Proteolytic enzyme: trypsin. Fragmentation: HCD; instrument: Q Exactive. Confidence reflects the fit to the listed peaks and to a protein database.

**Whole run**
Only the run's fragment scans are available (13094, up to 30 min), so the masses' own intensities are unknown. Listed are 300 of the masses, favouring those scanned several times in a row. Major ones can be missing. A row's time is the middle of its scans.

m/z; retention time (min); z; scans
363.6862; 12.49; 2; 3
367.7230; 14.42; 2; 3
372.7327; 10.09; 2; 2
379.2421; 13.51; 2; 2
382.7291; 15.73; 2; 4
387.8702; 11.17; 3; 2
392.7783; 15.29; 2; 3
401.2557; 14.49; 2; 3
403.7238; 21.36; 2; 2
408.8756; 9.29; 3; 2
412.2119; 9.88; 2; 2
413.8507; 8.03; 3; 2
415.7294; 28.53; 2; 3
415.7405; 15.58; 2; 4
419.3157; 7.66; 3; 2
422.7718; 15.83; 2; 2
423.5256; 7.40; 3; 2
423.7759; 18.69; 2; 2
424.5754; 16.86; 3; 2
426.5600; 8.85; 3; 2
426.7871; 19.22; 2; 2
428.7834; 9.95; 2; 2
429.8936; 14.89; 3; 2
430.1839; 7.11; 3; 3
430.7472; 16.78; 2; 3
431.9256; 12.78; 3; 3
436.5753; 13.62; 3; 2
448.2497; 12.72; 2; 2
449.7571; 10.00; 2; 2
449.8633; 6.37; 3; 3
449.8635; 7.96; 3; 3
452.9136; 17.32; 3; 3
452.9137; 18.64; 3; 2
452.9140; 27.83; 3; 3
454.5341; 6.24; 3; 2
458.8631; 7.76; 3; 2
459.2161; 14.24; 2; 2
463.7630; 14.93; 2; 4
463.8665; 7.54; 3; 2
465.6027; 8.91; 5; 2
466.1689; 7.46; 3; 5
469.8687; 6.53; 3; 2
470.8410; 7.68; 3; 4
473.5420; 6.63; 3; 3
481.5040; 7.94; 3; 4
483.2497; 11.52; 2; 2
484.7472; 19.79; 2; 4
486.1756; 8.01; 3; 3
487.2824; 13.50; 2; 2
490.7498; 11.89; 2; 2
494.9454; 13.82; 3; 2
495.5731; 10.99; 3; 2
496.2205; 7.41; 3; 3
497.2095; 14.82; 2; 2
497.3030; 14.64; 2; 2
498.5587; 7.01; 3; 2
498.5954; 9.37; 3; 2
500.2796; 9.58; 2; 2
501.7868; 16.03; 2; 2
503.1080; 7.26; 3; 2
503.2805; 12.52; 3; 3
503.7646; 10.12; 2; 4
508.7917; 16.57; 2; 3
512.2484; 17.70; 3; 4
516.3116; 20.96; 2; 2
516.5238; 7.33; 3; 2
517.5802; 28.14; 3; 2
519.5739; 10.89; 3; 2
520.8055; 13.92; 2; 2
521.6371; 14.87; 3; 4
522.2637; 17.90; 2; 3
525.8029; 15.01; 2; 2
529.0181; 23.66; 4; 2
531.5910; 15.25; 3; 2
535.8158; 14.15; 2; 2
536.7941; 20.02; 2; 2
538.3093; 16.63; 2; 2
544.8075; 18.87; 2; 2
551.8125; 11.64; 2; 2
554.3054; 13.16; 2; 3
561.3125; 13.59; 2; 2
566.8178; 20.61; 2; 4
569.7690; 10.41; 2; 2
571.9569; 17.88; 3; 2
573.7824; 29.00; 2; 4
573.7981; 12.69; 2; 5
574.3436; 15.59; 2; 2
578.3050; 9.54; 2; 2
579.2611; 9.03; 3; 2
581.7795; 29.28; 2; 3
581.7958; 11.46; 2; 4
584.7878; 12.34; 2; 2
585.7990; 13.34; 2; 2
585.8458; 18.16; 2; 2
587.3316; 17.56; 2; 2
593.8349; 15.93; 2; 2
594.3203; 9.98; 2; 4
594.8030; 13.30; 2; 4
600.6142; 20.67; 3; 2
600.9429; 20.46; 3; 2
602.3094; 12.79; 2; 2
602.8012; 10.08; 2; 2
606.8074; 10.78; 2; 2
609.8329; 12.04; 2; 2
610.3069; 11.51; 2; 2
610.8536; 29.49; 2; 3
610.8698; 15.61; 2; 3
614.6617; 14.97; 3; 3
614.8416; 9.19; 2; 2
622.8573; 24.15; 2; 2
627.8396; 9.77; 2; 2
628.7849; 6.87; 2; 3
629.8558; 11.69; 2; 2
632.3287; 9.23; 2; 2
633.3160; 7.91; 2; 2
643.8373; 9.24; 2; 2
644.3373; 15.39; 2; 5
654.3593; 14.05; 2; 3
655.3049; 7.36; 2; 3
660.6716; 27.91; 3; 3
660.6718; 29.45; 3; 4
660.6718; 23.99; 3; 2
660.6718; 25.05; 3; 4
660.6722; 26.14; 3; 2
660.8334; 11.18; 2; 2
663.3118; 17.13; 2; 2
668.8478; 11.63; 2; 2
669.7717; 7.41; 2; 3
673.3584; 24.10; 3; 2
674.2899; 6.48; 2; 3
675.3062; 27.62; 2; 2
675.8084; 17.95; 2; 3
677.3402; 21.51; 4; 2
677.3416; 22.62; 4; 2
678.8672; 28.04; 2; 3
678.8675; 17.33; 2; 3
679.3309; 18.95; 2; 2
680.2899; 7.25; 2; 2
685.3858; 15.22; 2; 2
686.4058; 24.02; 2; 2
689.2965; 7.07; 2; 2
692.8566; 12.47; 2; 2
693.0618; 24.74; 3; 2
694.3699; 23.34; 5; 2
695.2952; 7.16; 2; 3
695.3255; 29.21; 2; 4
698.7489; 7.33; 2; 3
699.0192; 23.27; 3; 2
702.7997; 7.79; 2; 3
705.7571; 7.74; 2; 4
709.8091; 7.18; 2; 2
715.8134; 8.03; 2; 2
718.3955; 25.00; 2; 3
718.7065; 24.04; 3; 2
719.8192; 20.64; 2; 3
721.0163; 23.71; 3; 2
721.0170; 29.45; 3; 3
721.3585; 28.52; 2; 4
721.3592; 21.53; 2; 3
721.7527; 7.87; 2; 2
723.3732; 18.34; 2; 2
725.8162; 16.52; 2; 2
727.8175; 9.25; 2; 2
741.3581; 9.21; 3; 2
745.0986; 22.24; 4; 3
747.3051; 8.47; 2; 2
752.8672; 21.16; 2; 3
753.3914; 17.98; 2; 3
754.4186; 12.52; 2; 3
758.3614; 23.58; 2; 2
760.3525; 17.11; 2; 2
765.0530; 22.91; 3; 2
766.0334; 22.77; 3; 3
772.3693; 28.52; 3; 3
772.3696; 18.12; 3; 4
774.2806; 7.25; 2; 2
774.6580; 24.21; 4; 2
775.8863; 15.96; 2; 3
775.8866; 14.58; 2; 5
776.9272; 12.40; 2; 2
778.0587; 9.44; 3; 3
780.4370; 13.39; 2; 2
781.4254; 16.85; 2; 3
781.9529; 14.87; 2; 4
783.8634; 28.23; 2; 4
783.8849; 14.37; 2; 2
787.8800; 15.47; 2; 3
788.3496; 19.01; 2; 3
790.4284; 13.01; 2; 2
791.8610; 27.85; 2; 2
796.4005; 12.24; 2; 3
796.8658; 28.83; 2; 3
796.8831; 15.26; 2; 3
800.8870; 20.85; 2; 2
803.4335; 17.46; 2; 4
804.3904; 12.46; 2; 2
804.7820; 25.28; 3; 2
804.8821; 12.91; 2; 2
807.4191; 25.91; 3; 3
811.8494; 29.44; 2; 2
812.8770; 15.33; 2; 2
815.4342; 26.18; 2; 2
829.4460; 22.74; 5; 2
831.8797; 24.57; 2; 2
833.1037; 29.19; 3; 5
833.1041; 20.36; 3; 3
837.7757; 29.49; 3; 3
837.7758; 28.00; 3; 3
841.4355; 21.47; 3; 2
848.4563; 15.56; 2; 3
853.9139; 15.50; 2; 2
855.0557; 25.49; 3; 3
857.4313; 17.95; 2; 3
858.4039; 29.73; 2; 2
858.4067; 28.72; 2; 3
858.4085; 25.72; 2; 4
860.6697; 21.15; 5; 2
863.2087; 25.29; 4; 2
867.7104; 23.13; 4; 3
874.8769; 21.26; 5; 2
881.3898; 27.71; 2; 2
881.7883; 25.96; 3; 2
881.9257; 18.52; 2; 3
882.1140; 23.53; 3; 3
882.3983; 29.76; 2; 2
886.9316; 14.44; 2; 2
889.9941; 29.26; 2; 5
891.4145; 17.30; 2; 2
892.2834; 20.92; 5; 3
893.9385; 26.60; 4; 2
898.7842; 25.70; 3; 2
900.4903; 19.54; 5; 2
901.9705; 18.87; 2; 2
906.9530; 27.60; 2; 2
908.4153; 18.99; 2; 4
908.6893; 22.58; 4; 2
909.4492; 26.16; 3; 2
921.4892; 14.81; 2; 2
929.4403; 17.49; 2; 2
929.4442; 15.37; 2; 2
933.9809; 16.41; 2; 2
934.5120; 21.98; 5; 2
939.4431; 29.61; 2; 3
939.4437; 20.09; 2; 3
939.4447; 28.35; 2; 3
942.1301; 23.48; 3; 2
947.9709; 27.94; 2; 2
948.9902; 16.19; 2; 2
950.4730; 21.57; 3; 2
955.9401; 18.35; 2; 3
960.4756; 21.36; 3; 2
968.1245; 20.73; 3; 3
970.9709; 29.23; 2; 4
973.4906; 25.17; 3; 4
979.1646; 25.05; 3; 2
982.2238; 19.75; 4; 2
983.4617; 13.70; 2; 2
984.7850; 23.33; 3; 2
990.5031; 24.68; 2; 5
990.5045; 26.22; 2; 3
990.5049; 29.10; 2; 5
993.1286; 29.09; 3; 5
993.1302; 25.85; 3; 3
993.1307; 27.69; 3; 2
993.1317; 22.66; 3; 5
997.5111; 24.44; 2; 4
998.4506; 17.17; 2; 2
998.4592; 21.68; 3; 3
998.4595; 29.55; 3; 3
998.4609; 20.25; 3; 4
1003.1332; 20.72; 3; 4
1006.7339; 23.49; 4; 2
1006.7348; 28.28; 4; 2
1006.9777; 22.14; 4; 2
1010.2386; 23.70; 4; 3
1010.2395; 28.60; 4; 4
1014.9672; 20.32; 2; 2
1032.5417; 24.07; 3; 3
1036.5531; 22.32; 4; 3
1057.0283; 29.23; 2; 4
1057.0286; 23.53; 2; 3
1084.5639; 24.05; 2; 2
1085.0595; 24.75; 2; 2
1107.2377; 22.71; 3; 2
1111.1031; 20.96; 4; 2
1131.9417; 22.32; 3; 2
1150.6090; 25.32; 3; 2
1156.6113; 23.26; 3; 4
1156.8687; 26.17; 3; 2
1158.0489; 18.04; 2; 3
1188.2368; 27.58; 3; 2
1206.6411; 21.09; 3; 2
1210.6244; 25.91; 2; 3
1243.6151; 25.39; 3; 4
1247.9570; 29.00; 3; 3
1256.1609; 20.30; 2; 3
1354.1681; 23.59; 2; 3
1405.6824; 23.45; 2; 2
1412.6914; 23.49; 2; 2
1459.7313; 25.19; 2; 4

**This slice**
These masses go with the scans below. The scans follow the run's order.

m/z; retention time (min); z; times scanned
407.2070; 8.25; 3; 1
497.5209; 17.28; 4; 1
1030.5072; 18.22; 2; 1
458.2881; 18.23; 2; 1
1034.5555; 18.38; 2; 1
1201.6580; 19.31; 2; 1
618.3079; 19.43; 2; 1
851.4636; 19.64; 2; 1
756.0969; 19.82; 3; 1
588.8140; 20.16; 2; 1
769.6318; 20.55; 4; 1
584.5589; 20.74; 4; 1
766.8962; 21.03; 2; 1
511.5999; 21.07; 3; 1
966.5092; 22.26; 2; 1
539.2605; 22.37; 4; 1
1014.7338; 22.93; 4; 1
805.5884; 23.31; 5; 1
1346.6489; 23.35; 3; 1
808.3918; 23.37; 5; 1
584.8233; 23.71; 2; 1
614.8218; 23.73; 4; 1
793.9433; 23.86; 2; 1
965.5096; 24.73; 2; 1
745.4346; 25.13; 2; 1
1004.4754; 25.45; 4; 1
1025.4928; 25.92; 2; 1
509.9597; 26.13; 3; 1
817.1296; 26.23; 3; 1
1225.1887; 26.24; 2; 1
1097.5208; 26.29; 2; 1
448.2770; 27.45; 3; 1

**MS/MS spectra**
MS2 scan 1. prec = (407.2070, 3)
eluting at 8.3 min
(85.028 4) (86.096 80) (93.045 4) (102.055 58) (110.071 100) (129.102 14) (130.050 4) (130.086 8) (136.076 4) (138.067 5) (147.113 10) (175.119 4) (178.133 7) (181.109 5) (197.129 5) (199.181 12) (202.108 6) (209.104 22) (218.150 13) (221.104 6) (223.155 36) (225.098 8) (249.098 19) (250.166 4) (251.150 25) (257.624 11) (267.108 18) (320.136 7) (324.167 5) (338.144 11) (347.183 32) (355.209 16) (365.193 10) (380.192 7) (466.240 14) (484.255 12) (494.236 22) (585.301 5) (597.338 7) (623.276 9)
Best hit: HINEEIEHAK, 0.99
Identified fragments:
86.096 immonium L/I
102.055 immonium E
110.071 immonium H
129.102 y1-H2O
130.086 y1-NH3
147.113 y1
181.109 internal-HA-CO
209.104 internal-HA
218.150 y2
223.155 a2
249.098 internal-EH-H2O
251.150 b2
267.108 internal-EH
320.136 internal-EHA-H2O
338.144 internal-EHA
347.183 b3-H2O
355.209 y3
365.193 b3
380.192 internal-IEH
466.240 y4-H2O
484.255 y4
494.236 b4
597.338 y5
623.276 b5

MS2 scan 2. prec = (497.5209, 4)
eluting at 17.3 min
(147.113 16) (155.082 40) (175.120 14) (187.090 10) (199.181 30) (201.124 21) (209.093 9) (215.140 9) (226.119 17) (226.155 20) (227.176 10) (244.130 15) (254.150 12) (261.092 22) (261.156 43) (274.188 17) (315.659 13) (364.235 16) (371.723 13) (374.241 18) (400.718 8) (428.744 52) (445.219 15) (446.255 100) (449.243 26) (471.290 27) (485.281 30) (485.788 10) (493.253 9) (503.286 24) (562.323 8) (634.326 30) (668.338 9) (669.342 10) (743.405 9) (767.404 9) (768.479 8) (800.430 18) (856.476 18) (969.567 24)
Best hit: LLHIHQNIPGVMMEINK, 0.99
Identified fragments:
147.113 y1
155.082 internal-PG
199.181 a2
227.176 b2
244.130 y2-NH3
254.150 internal-PGV
261.092 internal-ME
261.156 y2
364.235 b3
371.723 b6²⁺
374.241 y3
428.744 b7²⁺
493.253 internal-IHQN
503.286 y4
562.323 b10²⁺
634.326 y5
856.476 b7
969.567 b8

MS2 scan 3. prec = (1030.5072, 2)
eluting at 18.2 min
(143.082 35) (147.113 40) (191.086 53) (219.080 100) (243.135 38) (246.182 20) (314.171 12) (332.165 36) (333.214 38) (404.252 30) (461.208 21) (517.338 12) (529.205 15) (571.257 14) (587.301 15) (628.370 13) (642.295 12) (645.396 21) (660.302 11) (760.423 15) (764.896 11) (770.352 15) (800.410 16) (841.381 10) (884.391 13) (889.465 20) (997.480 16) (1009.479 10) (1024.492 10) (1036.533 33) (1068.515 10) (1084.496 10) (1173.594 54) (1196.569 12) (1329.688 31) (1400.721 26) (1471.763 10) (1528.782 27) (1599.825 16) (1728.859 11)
Best hit: SMIEAGAAGVHFEDQLASVK, 0.99
Identified fragments:
143.082 internal-AA
147.113 y1
191.086 a2
219.080 b2
243.135 internal-IE
246.182 y2
314.171 internal-IEA
332.165 b3
333.214 y3
404.252 y4
461.208 b4
517.338 y5
529.205 internal-HFED
571.257 b6-H2O
587.301 y10²⁺
628.370 y6-NH3
642.295 b7-H2O
645.396 y6
660.302 b7
760.423 y7
764.896 y15²⁺
770.352 b9-H2O
800.410 y16²⁺
889.465 y8
1024.492 b11
1036.533 y9
1173.594 y10
1329.688 y12
1400.721 y13
1471.763 y14
1528.782 y15
1599.825 y16
1728.859 y17

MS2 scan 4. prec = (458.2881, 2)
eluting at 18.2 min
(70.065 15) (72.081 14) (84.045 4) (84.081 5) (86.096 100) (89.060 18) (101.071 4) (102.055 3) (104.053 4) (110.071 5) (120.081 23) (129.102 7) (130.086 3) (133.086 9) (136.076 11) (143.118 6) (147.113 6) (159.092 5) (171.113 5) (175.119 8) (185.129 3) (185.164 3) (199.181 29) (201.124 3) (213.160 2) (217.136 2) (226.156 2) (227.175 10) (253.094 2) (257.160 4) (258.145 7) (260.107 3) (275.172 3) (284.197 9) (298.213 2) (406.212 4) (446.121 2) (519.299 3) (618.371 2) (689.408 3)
Best hit: LLAVLMQK, 0.99
Identified fragments:
72.081 immonium V
84.045 immonium Q-NH3
84.081 immonium K-NH3
86.096 immonium L/I
101.071 immonium Q
104.053 immonium M
129.102 y1-H2O
130.086 y1-NH3
143.118 internal-AV-CO
147.113 y1
171.113 internal-AV
185.129 internal-LA
185.164 internal-VL-CO
199.181 a2
213.160 internal-VL
227.175 b2
257.160 y2-H2O
258.145 y2-NH3
260.107 internal-MQ
275.172 y2
284.197 internal-LAV
298.213 b3
406.212 y3
519.299 y4
618.371 y5
689.408 y6

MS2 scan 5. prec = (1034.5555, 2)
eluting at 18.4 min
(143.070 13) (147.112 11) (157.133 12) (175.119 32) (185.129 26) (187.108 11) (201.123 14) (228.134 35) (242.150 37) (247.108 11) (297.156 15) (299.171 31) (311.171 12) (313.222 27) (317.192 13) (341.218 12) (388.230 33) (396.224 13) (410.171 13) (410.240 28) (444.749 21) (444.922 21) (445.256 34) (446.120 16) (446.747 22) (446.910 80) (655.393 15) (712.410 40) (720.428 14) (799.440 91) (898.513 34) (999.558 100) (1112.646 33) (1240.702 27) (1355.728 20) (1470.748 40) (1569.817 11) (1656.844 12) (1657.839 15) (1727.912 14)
Best hit: IAGVASVDDQITVSGPAVAAAR, 0.99
Identified fragments:
157.133 a2
175.119 y1
185.129 b2
187.108 internal-SV
201.123 internal-TV
228.134 internal-AGV
242.150 b3
299.171 internal-AGVA
313.222 a4
317.192 y3
341.218 b4
388.230 y4
410.240 internal-PAVAA
655.393 y7
712.410 y8
799.440 y9
898.513 y10
999.558 y11
1112.646 y12
1240.702 y13
1355.728 y14
1470.748 y15
1569.817 y16
1656.844 y17
1657.839 y17 isotope
1727.912 y18

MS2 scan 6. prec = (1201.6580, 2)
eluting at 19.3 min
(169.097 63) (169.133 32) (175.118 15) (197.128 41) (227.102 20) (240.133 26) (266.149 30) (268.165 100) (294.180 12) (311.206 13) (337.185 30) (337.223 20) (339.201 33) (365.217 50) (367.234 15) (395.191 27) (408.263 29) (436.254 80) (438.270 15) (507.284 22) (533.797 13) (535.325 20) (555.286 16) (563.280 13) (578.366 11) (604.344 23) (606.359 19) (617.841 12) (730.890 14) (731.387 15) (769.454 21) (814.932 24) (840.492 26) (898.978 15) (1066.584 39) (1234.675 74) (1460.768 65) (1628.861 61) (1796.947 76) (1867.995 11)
Best hit: VAPAPVAPAPAPEPAPEAPVAEVVR, 0.98
Identified fragments:
169.097 internal-AP
169.133 internal-PV-CO
175.118 y1
197.128 internal-PV
227.102 internal-PE
240.133 internal-APA
266.149 internal-PAP
268.165 b3
311.206 a4
337.185 internal-APAP
339.201 b4
365.217 internal-PAPV
395.191 internal-PAPE
436.254 b5
535.325 b6
563.280 internal-PAPAPE
578.366 a7
606.359 b7
617.841 y12²⁺
730.890 y14²⁺
731.387 y14²⁺ isotope
769.454 y7
814.932 y16²⁺
840.492 y8
898.978 y18²⁺
1066.584 y10
1234.675 y12
1460.768 y14
1628.861 y16
1796.947 y18
1867.995 y19

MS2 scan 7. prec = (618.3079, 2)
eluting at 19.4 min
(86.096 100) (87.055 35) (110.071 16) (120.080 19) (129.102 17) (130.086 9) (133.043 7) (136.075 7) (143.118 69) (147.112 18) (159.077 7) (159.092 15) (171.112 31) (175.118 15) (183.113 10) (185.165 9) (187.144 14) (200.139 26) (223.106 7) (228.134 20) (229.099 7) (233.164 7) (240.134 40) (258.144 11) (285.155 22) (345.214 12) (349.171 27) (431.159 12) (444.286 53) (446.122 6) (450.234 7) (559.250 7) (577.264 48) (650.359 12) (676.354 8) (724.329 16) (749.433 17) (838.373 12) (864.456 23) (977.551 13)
Best hit: GLNLNFPMSDK, 0.99
Identified fragments:
86.096 immonium L/I
87.055 immonium N
120.080 immonium F
129.102 y1-H2O
130.086 y1-NH3
143.118 a2
147.112 y1
171.112 b2
200.139 internal-LN-CO
228.134 internal-LN
229.099 internal-PM
285.155 b3
349.171 y3
431.159 internal-PMSD
559.250 y5-H2O
577.264 y5
724.329 y6
838.373 y7

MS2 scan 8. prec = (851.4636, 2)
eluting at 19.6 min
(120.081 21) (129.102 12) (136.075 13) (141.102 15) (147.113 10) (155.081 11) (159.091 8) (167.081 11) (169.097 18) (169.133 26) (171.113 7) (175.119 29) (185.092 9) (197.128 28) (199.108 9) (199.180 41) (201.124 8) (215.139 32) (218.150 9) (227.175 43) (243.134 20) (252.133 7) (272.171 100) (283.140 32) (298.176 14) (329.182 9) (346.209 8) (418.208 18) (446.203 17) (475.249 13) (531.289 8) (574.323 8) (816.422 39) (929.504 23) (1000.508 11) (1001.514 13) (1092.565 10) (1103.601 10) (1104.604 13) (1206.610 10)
Best hit: LLTPANYIGNAVEQAK, 0.99
Identified fragments:
129.102 y1-H2O
136.075 immonium Y
147.113 y1
199.180 a2
201.124 y2-NH3
218.150 y2
227.175 b2
283.140 internal-PAN
329.182 y3-NH3
346.209 y3
446.203 internal-PANY
475.249 y4
574.323 y5
816.422 y8
929.504 y9
1092.565 y10
1206.610 y11

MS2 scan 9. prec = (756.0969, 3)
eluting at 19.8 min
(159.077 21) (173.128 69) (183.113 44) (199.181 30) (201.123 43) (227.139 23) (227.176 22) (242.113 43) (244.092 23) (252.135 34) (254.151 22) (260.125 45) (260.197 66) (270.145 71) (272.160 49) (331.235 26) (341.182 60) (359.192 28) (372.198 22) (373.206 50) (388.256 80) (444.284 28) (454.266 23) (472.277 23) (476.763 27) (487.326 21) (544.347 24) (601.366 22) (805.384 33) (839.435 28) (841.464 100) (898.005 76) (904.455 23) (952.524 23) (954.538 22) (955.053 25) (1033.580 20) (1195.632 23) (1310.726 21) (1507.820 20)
Best hit: VTSALIGASRPEQIIENVGALK, 0.90
Identified fragments:
159.077 internal-SA
173.128 a2
183.113 b2-H2O
199.181 internal-LI-CO
201.123 b2
227.176 internal-LI
242.113 internal-TSA-H2O
244.092 internal-EN
254.151 internal-SAL-H2O
260.125 internal-TSA
260.197 y2
270.145 b3-H2O
272.160 internal-SAL
331.235 y3
341.182 b4-H2O
359.192 b4
372.198 internal-GASR
373.206 internal-TSAL
388.256 y4
444.284 a5
454.266 b5-H2O
472.277 b5
487.326 y5
601.366 y6
841.464 y16²⁺
898.005 y17²⁺
954.538 y18²⁺
1033.580 y20²⁺

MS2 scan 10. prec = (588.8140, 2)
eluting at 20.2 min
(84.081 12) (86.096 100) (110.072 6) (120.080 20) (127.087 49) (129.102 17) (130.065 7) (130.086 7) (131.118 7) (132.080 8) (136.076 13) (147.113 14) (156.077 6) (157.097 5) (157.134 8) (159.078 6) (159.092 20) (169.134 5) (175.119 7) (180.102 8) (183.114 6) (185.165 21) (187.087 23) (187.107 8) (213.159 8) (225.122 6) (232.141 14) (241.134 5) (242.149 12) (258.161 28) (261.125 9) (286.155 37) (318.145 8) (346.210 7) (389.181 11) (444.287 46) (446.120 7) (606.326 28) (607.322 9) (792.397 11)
Best hit: VWVWPYGAAK, 0.99
Identified fragments:
84.081 immonium K-NH3
129.102 y1-H2O
130.086 y1-NH3
136.076 immonium Y
147.113 y1
159.092 immonium W
258.161 a2
286.155 b2
318.145 internal-PYG
346.210 y4
389.181 internal-PYGA
606.326 y6
792.397 y7

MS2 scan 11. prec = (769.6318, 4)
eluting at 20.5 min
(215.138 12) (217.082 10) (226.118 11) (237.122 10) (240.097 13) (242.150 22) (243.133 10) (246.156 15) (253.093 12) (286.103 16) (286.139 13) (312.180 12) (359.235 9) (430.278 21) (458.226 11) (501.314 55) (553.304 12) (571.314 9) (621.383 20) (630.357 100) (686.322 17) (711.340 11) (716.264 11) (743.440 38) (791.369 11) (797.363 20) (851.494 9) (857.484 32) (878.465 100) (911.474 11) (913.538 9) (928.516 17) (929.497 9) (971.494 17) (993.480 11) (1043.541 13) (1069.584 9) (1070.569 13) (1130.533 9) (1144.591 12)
Best hit: LQETASWLLAQQLGDGSFHDPC[Carbamidomethyl]PVIHR, 0.90
Identified fragments:
242.150 b2
286.139 internal-LGD
312.180 y2
621.383 y5
711.340 y12²⁺
797.363 y14²⁺
878.465 y7

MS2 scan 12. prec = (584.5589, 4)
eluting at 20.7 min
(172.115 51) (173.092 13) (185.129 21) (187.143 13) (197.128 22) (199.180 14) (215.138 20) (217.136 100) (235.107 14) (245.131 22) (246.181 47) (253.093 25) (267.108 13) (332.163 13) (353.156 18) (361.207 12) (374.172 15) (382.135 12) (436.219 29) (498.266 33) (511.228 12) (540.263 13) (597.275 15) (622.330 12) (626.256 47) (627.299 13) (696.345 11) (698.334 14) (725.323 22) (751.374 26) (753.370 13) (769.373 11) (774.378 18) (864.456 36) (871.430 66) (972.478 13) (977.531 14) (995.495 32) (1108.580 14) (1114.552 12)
Best hit: MLTNHVGIELLAATPFEHDVK, 0.99
Identified fragments:
173.092 internal-AT
185.129 internal-LA
187.143 internal-LT-CO
197.128 internal-LT-H2O
215.138 internal-LT
217.136 a2
245.131 b2
246.181 y2
253.093 internal-HD
267.108 internal-EH
353.156 internal-TNH
361.207 y3
374.172 internal-PFE
382.135 internal-EHD
436.219 y7²⁺
498.266 y4
511.228 internal-PFEH
597.275 b5
626.256 internal-PFEHD
696.345 b6
725.323 internal-PFEHDV
753.370 b7
774.378 y6
871.430 y7
972.478 y8
995.495 b9
1108.580 b10
1114.552 y10

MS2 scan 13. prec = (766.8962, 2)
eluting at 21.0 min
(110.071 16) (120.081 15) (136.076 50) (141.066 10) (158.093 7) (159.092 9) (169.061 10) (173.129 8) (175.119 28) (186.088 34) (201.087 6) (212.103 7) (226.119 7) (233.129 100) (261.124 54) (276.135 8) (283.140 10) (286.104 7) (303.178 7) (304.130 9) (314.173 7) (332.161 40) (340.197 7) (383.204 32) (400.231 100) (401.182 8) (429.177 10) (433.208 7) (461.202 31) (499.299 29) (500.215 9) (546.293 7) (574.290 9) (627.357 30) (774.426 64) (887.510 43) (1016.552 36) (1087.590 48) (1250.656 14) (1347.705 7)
Best hit: ANPYAELFQVPGAR, 0.99
Identified fragments:
120.081 immonium F
136.076 immonium Y
158.093 a2
169.061 b2-NH3
175.119 y1
186.088 b2
201.087 internal-AE
212.103 internal-NP
226.119 internal-PGA
233.129 internal-PY-CO
261.124 internal-PY
276.135 internal-FQ
283.140 b3
303.178 y3
314.173 internal-AEL
332.161 internal-PYA
383.204 y4-NH3
400.231 y4
429.177 b4-NH3
461.202 internal-PYAE
499.299 y5
500.215 b5-NH3
574.290 internal-PYAEL
627.357 y6
774.426 y7
887.510 y8
1016.552 y9
1087.590 y10
1250.656 y11
1347.705 y12

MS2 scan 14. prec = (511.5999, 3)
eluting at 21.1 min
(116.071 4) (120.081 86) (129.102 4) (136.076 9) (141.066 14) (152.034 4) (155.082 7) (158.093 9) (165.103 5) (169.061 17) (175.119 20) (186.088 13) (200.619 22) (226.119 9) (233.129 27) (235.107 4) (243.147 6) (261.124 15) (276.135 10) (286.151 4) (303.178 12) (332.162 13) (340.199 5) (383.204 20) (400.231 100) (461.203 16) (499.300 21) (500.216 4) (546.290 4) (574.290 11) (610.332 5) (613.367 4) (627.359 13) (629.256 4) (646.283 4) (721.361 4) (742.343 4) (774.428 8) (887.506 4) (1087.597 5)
The same neutral mass as scan 13, at another charge and at about the same time. Shared peaks include that scan's y1, y3, y4, y5, y6, y7, y8 and y10.
Best hit: ANPYAELFQVPGAR, 0.99
Identified fragments:
120.081 immonium F
136.076 immonium Y
155.082 internal-PG
158.093 a2
169.061 b2-NH3
175.119 y1
186.088 b2
200.619 y4²⁺
226.119 internal-PGA
233.129 internal-PY-CO
235.107 internal-YA
261.124 internal-PY
276.135 internal-FQ
286.151 y3-NH3
303.178 y3
332.162 internal-PYA
383.204 y4-NH3
400.231 y4
461.203 internal-PYAE
499.300 y5
500.216 b5-NH3
574.290 internal-PYAEL
610.332 y6-NH3
627.359 y6
629.256 b6-NH3
646.283 b6
721.361 internal-PYAELF
742.343 b7-NH3
774.428 y7
887.506 y8
1087.597 y10

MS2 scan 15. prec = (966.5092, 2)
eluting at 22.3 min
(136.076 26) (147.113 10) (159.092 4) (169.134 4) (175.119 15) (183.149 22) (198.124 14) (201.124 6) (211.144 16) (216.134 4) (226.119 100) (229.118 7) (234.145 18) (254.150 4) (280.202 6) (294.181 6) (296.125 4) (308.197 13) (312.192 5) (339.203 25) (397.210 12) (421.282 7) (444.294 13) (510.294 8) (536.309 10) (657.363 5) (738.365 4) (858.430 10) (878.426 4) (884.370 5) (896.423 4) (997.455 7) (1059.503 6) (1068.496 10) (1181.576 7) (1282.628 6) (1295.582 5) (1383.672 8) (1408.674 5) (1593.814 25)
Best hit: PQLPITTLALNYSETDR, 0.99
Identified fragments:
136.076 immonium Y
175.119 y1
183.149 internal-LP-CO
198.124 a2
211.144 internal-LP
226.119 b2
294.181 internal-PIT-H2O
312.192 internal-PIT
339.203 b3
884.370 y7
997.455 y8
1068.496 y9
1181.576 y10
1282.628 y11
1383.672 y12
1593.814 y14

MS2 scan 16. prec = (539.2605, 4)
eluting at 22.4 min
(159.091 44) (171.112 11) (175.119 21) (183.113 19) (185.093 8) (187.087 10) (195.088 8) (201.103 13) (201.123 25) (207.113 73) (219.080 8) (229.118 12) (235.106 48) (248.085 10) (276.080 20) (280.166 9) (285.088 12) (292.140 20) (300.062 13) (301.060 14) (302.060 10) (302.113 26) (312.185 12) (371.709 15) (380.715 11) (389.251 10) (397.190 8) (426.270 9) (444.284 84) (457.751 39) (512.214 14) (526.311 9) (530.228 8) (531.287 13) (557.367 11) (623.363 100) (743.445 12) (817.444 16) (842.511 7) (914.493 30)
Best hit: EVWDMFGIDFPGHPHLTR, 0.99
Identified fragments:
159.091 immonium W
171.112 internal-GI
175.119 y1
195.088 internal-GH
201.123 a2
229.118 b2
292.140 internal-PGH
302.113 internal-WD
312.185 y5²⁺
371.709 y6-H2O²⁺
380.715 y6²⁺
389.251 y3
397.190 b3-H2O
457.751 y8²⁺
512.214 b4-H2O
526.311 y4
530.228 b4
531.287 y9²⁺
623.363 y5
817.444 y7
914.493 y8

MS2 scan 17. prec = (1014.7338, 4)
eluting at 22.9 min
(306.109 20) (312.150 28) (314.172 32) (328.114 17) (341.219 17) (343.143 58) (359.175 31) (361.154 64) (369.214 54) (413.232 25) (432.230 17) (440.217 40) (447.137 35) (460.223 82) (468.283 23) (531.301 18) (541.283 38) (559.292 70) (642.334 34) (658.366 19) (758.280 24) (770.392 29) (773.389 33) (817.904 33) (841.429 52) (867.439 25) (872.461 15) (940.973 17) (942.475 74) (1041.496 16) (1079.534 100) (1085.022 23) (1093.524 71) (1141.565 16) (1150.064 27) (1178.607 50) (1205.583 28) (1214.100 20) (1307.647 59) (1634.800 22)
Best hit: VTC[Carbamidomethyl]VVVDVSEDDPDVQISW[Dioxidation]FVNNVEVHTAQTQTHR, 0.85
Identified fragments:
306.109 internal-SW[Dioxidation]
314.172 internal-VVD
328.114 internal-DDP
341.219 internal-VQI
343.143 b3-H2O
359.175 internal-C[Carbamidomethyl]VV
361.154 b3
432.230 a4
440.217 internal-PDVQ
447.137 internal-SEDD
460.223 b4
531.301 a5
541.283 y4
559.292 b5
642.334 y5
658.366 b6
770.392 y6
773.389 b7
817.904 y14²⁺
841.429 y7
867.439 y15²⁺
872.461 b8
940.973 y16²⁺
942.475 y8
1041.496 y17-NH3²⁺
1079.534 y9
1093.524 y18²⁺
1150.064 y19²⁺
1178.607 y10
1205.583 y20-NH3²⁺
1214.100 y20²⁺
1307.647 y11
1634.800 y14

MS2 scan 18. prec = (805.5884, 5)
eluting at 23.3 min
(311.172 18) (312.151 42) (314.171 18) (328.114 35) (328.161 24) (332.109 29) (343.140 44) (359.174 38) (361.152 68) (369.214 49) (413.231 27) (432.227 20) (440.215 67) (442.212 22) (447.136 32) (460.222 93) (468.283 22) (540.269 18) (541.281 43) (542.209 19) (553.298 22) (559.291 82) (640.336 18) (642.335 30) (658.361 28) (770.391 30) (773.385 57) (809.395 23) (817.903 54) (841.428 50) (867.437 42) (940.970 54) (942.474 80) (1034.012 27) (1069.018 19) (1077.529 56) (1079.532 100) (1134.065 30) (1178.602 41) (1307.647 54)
Compared with scan 17, this peptide measures about 32.00 Da lighter. Shared peaks include that scan's y7, y8, y9, y10, y11, y14²⁺, y15²⁺ and y16²⁺. Moved by the same mass, divided by the ion's charge: scan 17's y18²⁺ to 1077.529, y19²⁺ to 1134.065.
Best hit: VTC[Carbamidomethyl]VVVDVSEDDPDVQISWFVNNVEVHTAQTQTHR, 0.99
Identified fragments:
314.171 internal-VVD
328.114 internal-DDP
328.161 internal-VNN
332.109 internal-SED
343.140 b3-H2O
359.174 internal-C[Carbamidomethyl]VV
361.152 b3
432.227 a4
440.215 internal-PDVQ
442.212 b4-H2O
447.136 internal-SEDD
460.222 b4
540.269 y9²⁺
541.281 y4
553.298 internal-PDVQI
559.291 b5
642.335 y5
658.361 b6
770.391 y6
773.385 b7
809.395 y14-NH3²⁺
817.903 y14²⁺
841.428 y7
867.437 y15²⁺
940.970 y16²⁺
942.474 y8
1034.012 y17²⁺
1069.018 y18-NH3²⁺
1077.529 y18²⁺
1079.532 y9
1134.065 y19²⁺
1178.602 y10
1307.647 y11

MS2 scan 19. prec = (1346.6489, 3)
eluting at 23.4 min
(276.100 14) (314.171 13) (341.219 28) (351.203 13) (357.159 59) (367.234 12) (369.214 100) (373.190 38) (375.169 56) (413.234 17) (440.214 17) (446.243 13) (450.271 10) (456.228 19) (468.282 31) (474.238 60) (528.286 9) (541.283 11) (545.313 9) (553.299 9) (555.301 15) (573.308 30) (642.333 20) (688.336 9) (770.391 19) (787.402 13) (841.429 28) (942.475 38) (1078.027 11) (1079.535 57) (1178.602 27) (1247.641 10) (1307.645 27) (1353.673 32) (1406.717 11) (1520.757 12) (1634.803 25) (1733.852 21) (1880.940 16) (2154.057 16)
Relative to scan 18, this peptide measures about 14.02 Da heavier. Recurring here: that scan's y4, y5, y6, y7, y8, y9, y10 and y11. Moved by the same mass: scan 18's b3 to 375.169, b4 to 474.238, b5 to 573.308, b7 to 787.402.
Best hit: VTC[Propionamide]VVVDVSEDDPDVQISWFVNNVEVHTAQTQTHR, 0.70
Identified fragments:
276.100 internal-TC[Propionamide]
314.171 internal-VVD
341.219 internal-VQI
357.159 b3-H2O
373.190 internal-C[Propionamide]VV
375.169 b3
440.214 internal-PDVQ
446.243 a4
456.228 b4-H2O
474.238 b4
541.283 y4
545.313 a5
553.299 internal-PDVQI
555.301 b5-H2O
573.308 b5
642.333 y5
770.391 y6
787.402 b7
841.429 y7
942.475 y8
1079.535 y9
1178.602 y10
1247.641 y21²⁺
1307.645 y11
1353.673 y23²⁺
1406.717 y12
1520.757 y13
1634.803 y14
1880.940 y16
2154.057 y18

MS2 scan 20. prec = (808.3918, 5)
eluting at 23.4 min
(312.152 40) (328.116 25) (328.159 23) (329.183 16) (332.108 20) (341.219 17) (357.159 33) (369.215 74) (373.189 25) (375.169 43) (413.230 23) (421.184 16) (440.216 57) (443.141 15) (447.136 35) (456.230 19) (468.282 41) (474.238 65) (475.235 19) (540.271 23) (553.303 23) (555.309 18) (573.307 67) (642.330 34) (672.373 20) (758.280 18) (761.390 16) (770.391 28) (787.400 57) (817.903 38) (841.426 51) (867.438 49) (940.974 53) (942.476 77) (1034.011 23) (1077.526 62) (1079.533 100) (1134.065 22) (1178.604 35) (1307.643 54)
Compared with scan 18, this peptide measures about 14.02 Da heavier. Recurring here: that scan's y10, y11, y14²⁺, y15²⁺, y16²⁺, y17²⁺, y18²⁺ and y19²⁺. Shifted by that mass: that scan's b3 to 375.169, b4 to 474.238, b5 to 573.307, b6 to 672.373, b7 to 787.400.
Best hit: VTC[Propionamide]VVVDVSEDDPDVQISWFVNNVEVHTAQTQTHR, 0.70
Identified fragments:
328.116 internal-DDP
328.159 internal-VNN
329.183 internal-QIS
332.108 internal-SED
341.219 internal-VQI
357.159 b3-H2O
373.189 internal-C[Propionamide]VV
375.169 b3
421.184 internal-SWF
440.216 internal-PDVQ
443.141 internal-DDPD
447.136 internal-SEDD
456.230 b4-H2O
474.238 b4
540.271 y9²⁺
573.307 b5
642.330 y5
672.373 b6
770.391 y6
787.400 b7
817.903 y14²⁺
841.426 y7
867.438 y15²⁺
940.974 y16²⁺
942.476 y8
1034.011 y17²⁺
1077.526 y18²⁺
1079.533 y9
1134.065 y19²⁺
1178.604 y10
1307.643 y11

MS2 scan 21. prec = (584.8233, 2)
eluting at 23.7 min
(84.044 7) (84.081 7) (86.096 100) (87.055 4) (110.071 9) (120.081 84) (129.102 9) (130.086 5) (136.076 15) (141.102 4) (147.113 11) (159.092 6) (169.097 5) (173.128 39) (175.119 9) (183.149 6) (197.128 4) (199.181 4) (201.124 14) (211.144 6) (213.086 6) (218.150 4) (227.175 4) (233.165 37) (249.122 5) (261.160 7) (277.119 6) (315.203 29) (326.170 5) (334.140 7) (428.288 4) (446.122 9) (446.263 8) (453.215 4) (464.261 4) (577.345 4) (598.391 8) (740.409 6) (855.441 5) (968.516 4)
Best hit: SIIDYLAFAR, 0.90
Identified fragments:
86.096 immonium L/I
120.081 immonium F
136.076 immonium Y
173.128 a2
175.119 y1
199.181 internal-II-CO
201.124 b2
227.175 internal-II
464.261 y4
577.345 y5
740.409 y6
855.441 y7
968.516 y8

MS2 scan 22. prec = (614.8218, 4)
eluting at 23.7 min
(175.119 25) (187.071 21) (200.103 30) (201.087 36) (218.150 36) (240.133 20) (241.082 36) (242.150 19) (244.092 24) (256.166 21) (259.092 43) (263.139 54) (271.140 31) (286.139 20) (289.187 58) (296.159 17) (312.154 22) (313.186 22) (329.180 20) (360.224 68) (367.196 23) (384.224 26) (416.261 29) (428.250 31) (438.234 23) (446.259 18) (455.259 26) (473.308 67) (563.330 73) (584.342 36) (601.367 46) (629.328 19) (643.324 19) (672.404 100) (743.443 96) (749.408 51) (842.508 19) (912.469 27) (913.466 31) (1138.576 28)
Best hit: VGEGIEKPVDNFAEEVAAQLAAAK, 0.99
Identified fragments:
187.071 internal-GE
200.103 internal-AQ
201.087 internal-AE
218.150 y2
241.082 internal-EE-H2O
242.150 internal-QL
244.092 internal-GEG
256.166 internal-LAA
259.092 internal-EE
271.140 internal-AAQ
286.139 b3
289.187 y3
312.154 internal-PVD
313.186 internal-AQL
360.224 y4
384.224 internal-AAQL
428.250 internal-GIEK
438.234 b5-H2O
455.259 b9²⁺
473.308 y5
584.342 y6-NH3
601.367 y6
643.324 b12²⁺
672.404 y7
743.443 y8
842.508 y9
1138.576 b11

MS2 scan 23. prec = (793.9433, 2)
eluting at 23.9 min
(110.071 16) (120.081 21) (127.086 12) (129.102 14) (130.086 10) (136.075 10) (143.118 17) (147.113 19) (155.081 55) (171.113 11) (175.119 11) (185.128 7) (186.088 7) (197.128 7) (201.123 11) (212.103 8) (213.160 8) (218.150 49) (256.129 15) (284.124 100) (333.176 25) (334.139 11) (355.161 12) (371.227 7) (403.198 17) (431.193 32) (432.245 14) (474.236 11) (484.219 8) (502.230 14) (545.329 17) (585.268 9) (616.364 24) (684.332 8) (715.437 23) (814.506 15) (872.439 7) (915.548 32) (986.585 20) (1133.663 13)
Best hit: VAPGEFATVVALVDAK, 0.99
Identified fragments:
120.081 immonium F
127.086 internal-PG-CO
129.102 y1-H2O
130.086 y1-NH3
143.118 a2
147.113 y1
155.081 internal-PG
171.113 b2
185.128 internal-AL
201.123 y2-NH3
213.160 internal-LV
218.150 y2
284.124 internal-PGE
333.176 y3
334.139 internal-GEF
355.161 internal-APGE
371.227 internal-ATVV
431.193 internal-PGEF
432.245 y4
502.230 internal-PGEFA
545.329 y5
616.364 y6
715.437 y7
814.506 y8
872.439 b9
915.548 y9
986.585 y10
1133.663 y11

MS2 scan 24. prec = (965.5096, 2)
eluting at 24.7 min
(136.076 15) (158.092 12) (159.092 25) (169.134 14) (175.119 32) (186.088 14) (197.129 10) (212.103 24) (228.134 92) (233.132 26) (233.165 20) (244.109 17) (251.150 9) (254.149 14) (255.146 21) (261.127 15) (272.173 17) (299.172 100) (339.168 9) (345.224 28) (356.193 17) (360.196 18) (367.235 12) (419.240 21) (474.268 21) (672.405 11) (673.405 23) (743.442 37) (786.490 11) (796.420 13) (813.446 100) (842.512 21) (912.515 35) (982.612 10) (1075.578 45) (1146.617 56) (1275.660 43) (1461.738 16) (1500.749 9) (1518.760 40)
Best hit: INALGWEAYVPLEEGLR, 0.99
Identified fragments:
136.076 immonium Y
158.092 y1-NH3
159.092 immonium W
169.134 internal-VP-CO
175.119 y1
186.088 internal-NA
197.129 internal-VP
228.134 b2
244.109 internal-GW
299.172 b3
345.224 y3
356.193 internal-NALG
474.268 y4
796.420 y7-NH3
813.446 y7
912.515 y8
1075.578 y9
1146.617 y10
1275.660 y11
1461.738 y12
1500.749 y13-H2O
1518.760 y13

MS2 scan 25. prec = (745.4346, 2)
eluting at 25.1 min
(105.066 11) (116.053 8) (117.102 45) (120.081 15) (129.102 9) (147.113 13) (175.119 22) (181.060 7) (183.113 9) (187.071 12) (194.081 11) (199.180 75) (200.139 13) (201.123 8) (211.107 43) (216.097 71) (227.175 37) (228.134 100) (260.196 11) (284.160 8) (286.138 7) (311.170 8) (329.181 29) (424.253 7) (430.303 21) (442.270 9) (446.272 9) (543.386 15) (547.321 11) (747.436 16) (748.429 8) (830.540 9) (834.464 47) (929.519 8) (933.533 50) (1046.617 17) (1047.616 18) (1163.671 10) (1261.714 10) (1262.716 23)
Best hit: VQVGEFSSIIGLIK, 0.99
Identified fragments:
120.081 immonium F
129.102 y1-H2O
147.113 y1
200.139 a2
211.107 b2-NH3
228.134 b2
260.196 y2
286.138 internal-VGE
430.303 y4
543.386 y5
830.540 y8
1163.671 y11
1262.716 y12

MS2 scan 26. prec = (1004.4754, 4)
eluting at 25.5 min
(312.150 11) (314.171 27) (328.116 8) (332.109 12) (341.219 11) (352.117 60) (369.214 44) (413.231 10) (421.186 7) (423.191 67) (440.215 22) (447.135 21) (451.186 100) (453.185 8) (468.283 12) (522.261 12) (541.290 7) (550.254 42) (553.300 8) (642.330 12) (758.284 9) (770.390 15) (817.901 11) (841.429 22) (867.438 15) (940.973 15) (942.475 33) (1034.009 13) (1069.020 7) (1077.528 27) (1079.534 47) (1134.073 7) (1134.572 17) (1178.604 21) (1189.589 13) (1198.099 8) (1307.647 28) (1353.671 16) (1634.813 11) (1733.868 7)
Compared with scan 18, the neutral mass is about 9.03 Da lighter. Recurring here: scan 18's y10, y11, y14²⁺, y15²⁺, y16²⁺, y17²⁺, y18²⁺ and y19²⁺. Shifted by that mass: scan 18's b3 to 352.117, b4 to 451.186, b5 to 550.254.
Best hit: VTC[Trioxidation]VVVDVSEDDPDVQISWFVNNVEVHTAQTQTHR, 0.85
Identified fragments:
314.171 internal-VVD
328.116 internal-DDP
332.109 internal-SED
341.219 internal-VQI
352.117 b3
421.186 internal-SWF
423.191 a4
440.215 internal-PDVQ
447.135 internal-SEDD
451.186 b4
522.261 a5
550.254 b5
553.300 internal-PDVQI
642.330 y5
770.390 y6
817.901 y14²⁺
841.429 y7
867.438 y15²⁺
940.973 y16²⁺
942.475 y8
1034.009 y17²⁺
1069.020 y18-NH3²⁺
1077.528 y18²⁺
1079.534 y9
1134.073 y19²⁺
1134.572 y19²⁺ isotope
1178.604 y10
1189.589 y20-NH3²⁺
1198.099 y20²⁺
1307.647 y11
1353.671 y23²⁺
1634.813 y14
1733.868 y15

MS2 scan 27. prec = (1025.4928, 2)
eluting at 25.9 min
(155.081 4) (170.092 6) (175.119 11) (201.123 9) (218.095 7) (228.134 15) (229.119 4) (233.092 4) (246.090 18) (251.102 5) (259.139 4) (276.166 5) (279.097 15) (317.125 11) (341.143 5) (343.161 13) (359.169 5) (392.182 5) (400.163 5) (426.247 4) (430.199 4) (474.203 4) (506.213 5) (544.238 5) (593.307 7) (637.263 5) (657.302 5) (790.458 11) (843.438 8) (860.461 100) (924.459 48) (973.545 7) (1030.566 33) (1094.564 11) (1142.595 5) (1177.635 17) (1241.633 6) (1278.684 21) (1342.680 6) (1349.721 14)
Best hit: YDLNMATFGIPGLSFM[Oxidation]TR, 0.99
Identified fragments:
175.119 y1
251.102 a2
259.139 y2-NH3
276.166 y2
279.097 b2
317.125 internal-NMA
343.161 internal-DLN
392.182 b3
474.203 internal-DLNM
593.307 y5-CH4SO
637.263 b5
657.302 y5
860.461 y8-CH4SO
924.459 y8
973.545 y9-CH4SO
1030.566 y10-CH4SO
1094.564 y10
1177.635 y11-CH4SO
1241.633 y11
1278.684 y12-CH4SO
1342.680 y12
1349.721 y13-CH4SO

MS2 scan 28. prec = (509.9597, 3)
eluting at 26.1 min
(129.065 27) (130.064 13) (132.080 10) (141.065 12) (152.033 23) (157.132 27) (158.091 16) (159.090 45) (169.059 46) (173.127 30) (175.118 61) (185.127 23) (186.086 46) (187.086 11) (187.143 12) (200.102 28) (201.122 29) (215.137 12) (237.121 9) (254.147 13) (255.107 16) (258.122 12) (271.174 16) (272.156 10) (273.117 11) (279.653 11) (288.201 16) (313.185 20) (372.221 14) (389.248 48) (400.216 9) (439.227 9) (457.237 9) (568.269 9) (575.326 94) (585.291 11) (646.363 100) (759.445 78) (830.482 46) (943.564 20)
Best hit: GQSLAQLALAWTLR, 0.99
Identified fragments:
157.132 internal-LA-CO
158.091 a2
159.090 immonium W
169.059 b2-NH3
173.127 internal-SL-CO
175.118 y1
185.127 internal-LA
186.086 b2
187.143 internal-TL-CO
200.102 internal-AQ
201.122 internal-SL
215.137 internal-TL
254.147 internal-SLA-H2O
255.107 b3-H2O
258.122 internal-AW
271.174 y2-NH3
272.156 internal-SLA
273.117 b3
279.653 y4-NH3²⁺
288.201 y2
313.185 internal-LAQ
372.221 y3-NH3
389.248 y3
400.216 internal-QSLA
439.227 b5-H2O
457.237 b5
568.269 b6-NH3
575.326 y4
585.291 b6
646.363 y5
759.445 y6
830.482 y7
943.564 y8

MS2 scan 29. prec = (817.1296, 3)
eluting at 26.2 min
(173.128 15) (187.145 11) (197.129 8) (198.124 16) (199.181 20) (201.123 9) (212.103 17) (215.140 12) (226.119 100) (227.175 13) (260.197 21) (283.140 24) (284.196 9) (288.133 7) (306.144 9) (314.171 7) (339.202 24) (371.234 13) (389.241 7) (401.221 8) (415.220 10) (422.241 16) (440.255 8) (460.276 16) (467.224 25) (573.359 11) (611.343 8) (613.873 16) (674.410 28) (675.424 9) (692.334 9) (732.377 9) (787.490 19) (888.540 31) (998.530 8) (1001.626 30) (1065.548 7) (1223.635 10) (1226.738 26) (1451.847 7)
Best hit: LLGFTPSPNAPGAPQLTITLAELK, 0.99
Identified fragments:
187.145 internal-LT-CO
197.129 internal-LT-H2O
198.124 internal-PQ-CO
199.181 a2
212.103 internal-PN
215.140 internal-LT
226.119 internal-PQ
227.175 b2
260.197 y2
283.140 internal-PNA
284.196 b3
288.133 internal-GFT-H2O
306.144 internal-GFT
314.171 internal-LAE
339.202 internal-PQL
371.234 y3-H2O
389.241 y3
415.220 internal-TLAE
460.276 y4
467.224 internal-PSPNA
573.359 y5
613.873 y11²⁺
674.410 y6
787.490 y7
888.540 y8
998.530 b10
1001.626 y9
1223.635 b13
1226.738 y11
1451.847 y14

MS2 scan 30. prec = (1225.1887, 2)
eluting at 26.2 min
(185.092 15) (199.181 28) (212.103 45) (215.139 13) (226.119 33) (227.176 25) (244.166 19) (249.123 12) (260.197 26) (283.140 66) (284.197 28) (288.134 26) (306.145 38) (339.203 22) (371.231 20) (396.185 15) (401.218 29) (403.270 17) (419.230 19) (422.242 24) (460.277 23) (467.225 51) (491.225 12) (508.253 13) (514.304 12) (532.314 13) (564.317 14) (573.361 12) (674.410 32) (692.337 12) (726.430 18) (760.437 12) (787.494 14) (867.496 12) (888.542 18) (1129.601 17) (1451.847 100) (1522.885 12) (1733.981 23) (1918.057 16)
The same neutral mass as scan 29, in a different charge state and at about the same time. Recurring here: scan 29's b3, y2, y4, y5, y6, y7, y8 and y14.
Best hit: LLGFTPSPNAPGAPQLTITLAELK, 0.99
Identified fragments:
185.092 internal-PS
199.181 a2
212.103 internal-PN
215.139 internal-LT
226.119 internal-PQ
227.176 b2
249.123 internal-FT
260.197 y2
283.140 internal-PNA
284.197 b3
288.134 internal-GFT-H2O
306.145 internal-GFT
339.203 internal-PQL
371.231 y3-H2O
419.230 internal-LGFT
460.277 y4
467.225 internal-PSPNA
508.253 internal-PNAPGA
514.304 b5-H2O
532.314 b5
564.317 internal-PGAPQL
573.361 y5
674.410 y6
726.430 y14²⁺
787.494 y7
867.496 y17²⁺
888.542 y8
1451.847 y14
1522.885 y15
1733.981 y17
1918.057 y19

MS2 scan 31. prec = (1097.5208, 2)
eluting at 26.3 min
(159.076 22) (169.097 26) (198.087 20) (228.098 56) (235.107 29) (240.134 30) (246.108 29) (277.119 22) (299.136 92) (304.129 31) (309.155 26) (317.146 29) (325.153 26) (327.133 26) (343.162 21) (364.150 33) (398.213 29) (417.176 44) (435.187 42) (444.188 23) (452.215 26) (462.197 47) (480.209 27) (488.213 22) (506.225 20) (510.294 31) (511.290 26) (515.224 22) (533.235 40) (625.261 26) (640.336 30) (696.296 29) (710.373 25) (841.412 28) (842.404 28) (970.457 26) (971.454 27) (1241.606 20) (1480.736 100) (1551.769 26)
Best hit: TGSAYYAPAASAIEMAESYLK, 0.99
Identified fragments:
159.076 b2
169.097 internal-AP
228.098 b3-H2O
235.107 internal-AY
240.134 internal-APA
246.108 b3
299.136 b4-H2O
317.146 b4
327.133 internal-YY
452.215 a5
462.197 b5-H2O
480.209 b5
510.294 y4
511.290 internal-PAASAI
625.261 b6-H2O
696.296 b7-H2O
710.373 y6
841.412 y7
970.457 y8
971.454 y8 isotope
1241.606 y11
1480.736 y14
1551.769 y15

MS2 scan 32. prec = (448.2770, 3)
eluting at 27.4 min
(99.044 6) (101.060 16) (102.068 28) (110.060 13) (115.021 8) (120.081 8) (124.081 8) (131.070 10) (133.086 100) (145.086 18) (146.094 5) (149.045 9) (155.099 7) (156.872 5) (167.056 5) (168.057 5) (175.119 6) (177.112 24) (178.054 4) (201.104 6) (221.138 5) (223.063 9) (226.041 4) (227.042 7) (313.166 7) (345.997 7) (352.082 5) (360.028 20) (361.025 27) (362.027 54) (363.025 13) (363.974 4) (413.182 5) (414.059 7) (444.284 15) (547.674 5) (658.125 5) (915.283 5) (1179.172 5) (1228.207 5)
Best hit: unknown

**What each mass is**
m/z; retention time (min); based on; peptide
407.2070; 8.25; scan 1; HINEEIEHAK
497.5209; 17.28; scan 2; LLHIHQNIPGVMMEINK
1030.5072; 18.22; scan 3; SMIEAGAAGVHFEDQLASVK
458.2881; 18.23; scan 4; LLAVLMQK
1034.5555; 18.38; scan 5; IAGVASVDDQITVSGPAVAAAR
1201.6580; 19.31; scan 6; VAPAPVAPAPAPEPAPEAPVAEVVR
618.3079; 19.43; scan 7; GLNLNFPMSDK
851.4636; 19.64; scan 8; LLTPANYIGNAVEQAK
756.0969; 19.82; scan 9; VTSALIGASRPEQIIENVGALK
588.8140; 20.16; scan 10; VWVWPYGAAK
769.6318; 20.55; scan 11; LQETASWLLAQQLGDGSFHDPC[Carbamidomethyl]PVIHR
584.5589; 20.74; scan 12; MLTNHVGIELLAATPFEHDVK
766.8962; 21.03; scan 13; ANPYAELFQVPGAR
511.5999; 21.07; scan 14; ANPYAELFQVPGAR
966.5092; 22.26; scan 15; PQLPITTLALNYSETDR
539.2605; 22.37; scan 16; EVWDMFGIDFPGHPHLTR
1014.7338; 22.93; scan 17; VTC[Carbamidomethyl]VVVDVSEDDPDVQISW[Dioxidation]FVNNVEVHTAQTQTHR
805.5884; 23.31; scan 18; VTC[Carbamidomethyl]VVVDVSEDDPDVQISWFVNNVEVHTAQTQTHR
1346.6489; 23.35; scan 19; VTC[Propionamide]VVVDVSEDDPDVQISWFVNNVEVHTAQTQTHR (uncertain)
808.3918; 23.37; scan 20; VTC[Propionamide]VVVDVSEDDPDVQISWFVNNVEVHTAQTQTHR (uncertain)
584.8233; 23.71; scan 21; SIIDYLAFAR
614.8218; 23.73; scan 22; VGEGIEKPVDNFAEEVAAQLAAAK
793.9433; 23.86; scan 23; VAPGEFATVVALVDAK
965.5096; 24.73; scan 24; INALGWEAYVPLEEGLR
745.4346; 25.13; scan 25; VQVGEFSSIIGLIK
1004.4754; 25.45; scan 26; VTC[Trioxidation]VVVDVSEDDPDVQISWFVNNVEVHTAQTQTHR
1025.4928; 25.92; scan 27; YDLNMATFGIPGLSFM[Oxidation]TR
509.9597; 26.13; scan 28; GQSLAQLALAWTLR
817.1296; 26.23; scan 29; LLGFTPSPNAPGAPQLTITLAELK
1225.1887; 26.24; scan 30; LLGFTPSPNAPGAPQLTITLAELK
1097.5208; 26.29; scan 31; TGSAYYAPAASAIEMAESYLK
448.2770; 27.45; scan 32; unassigned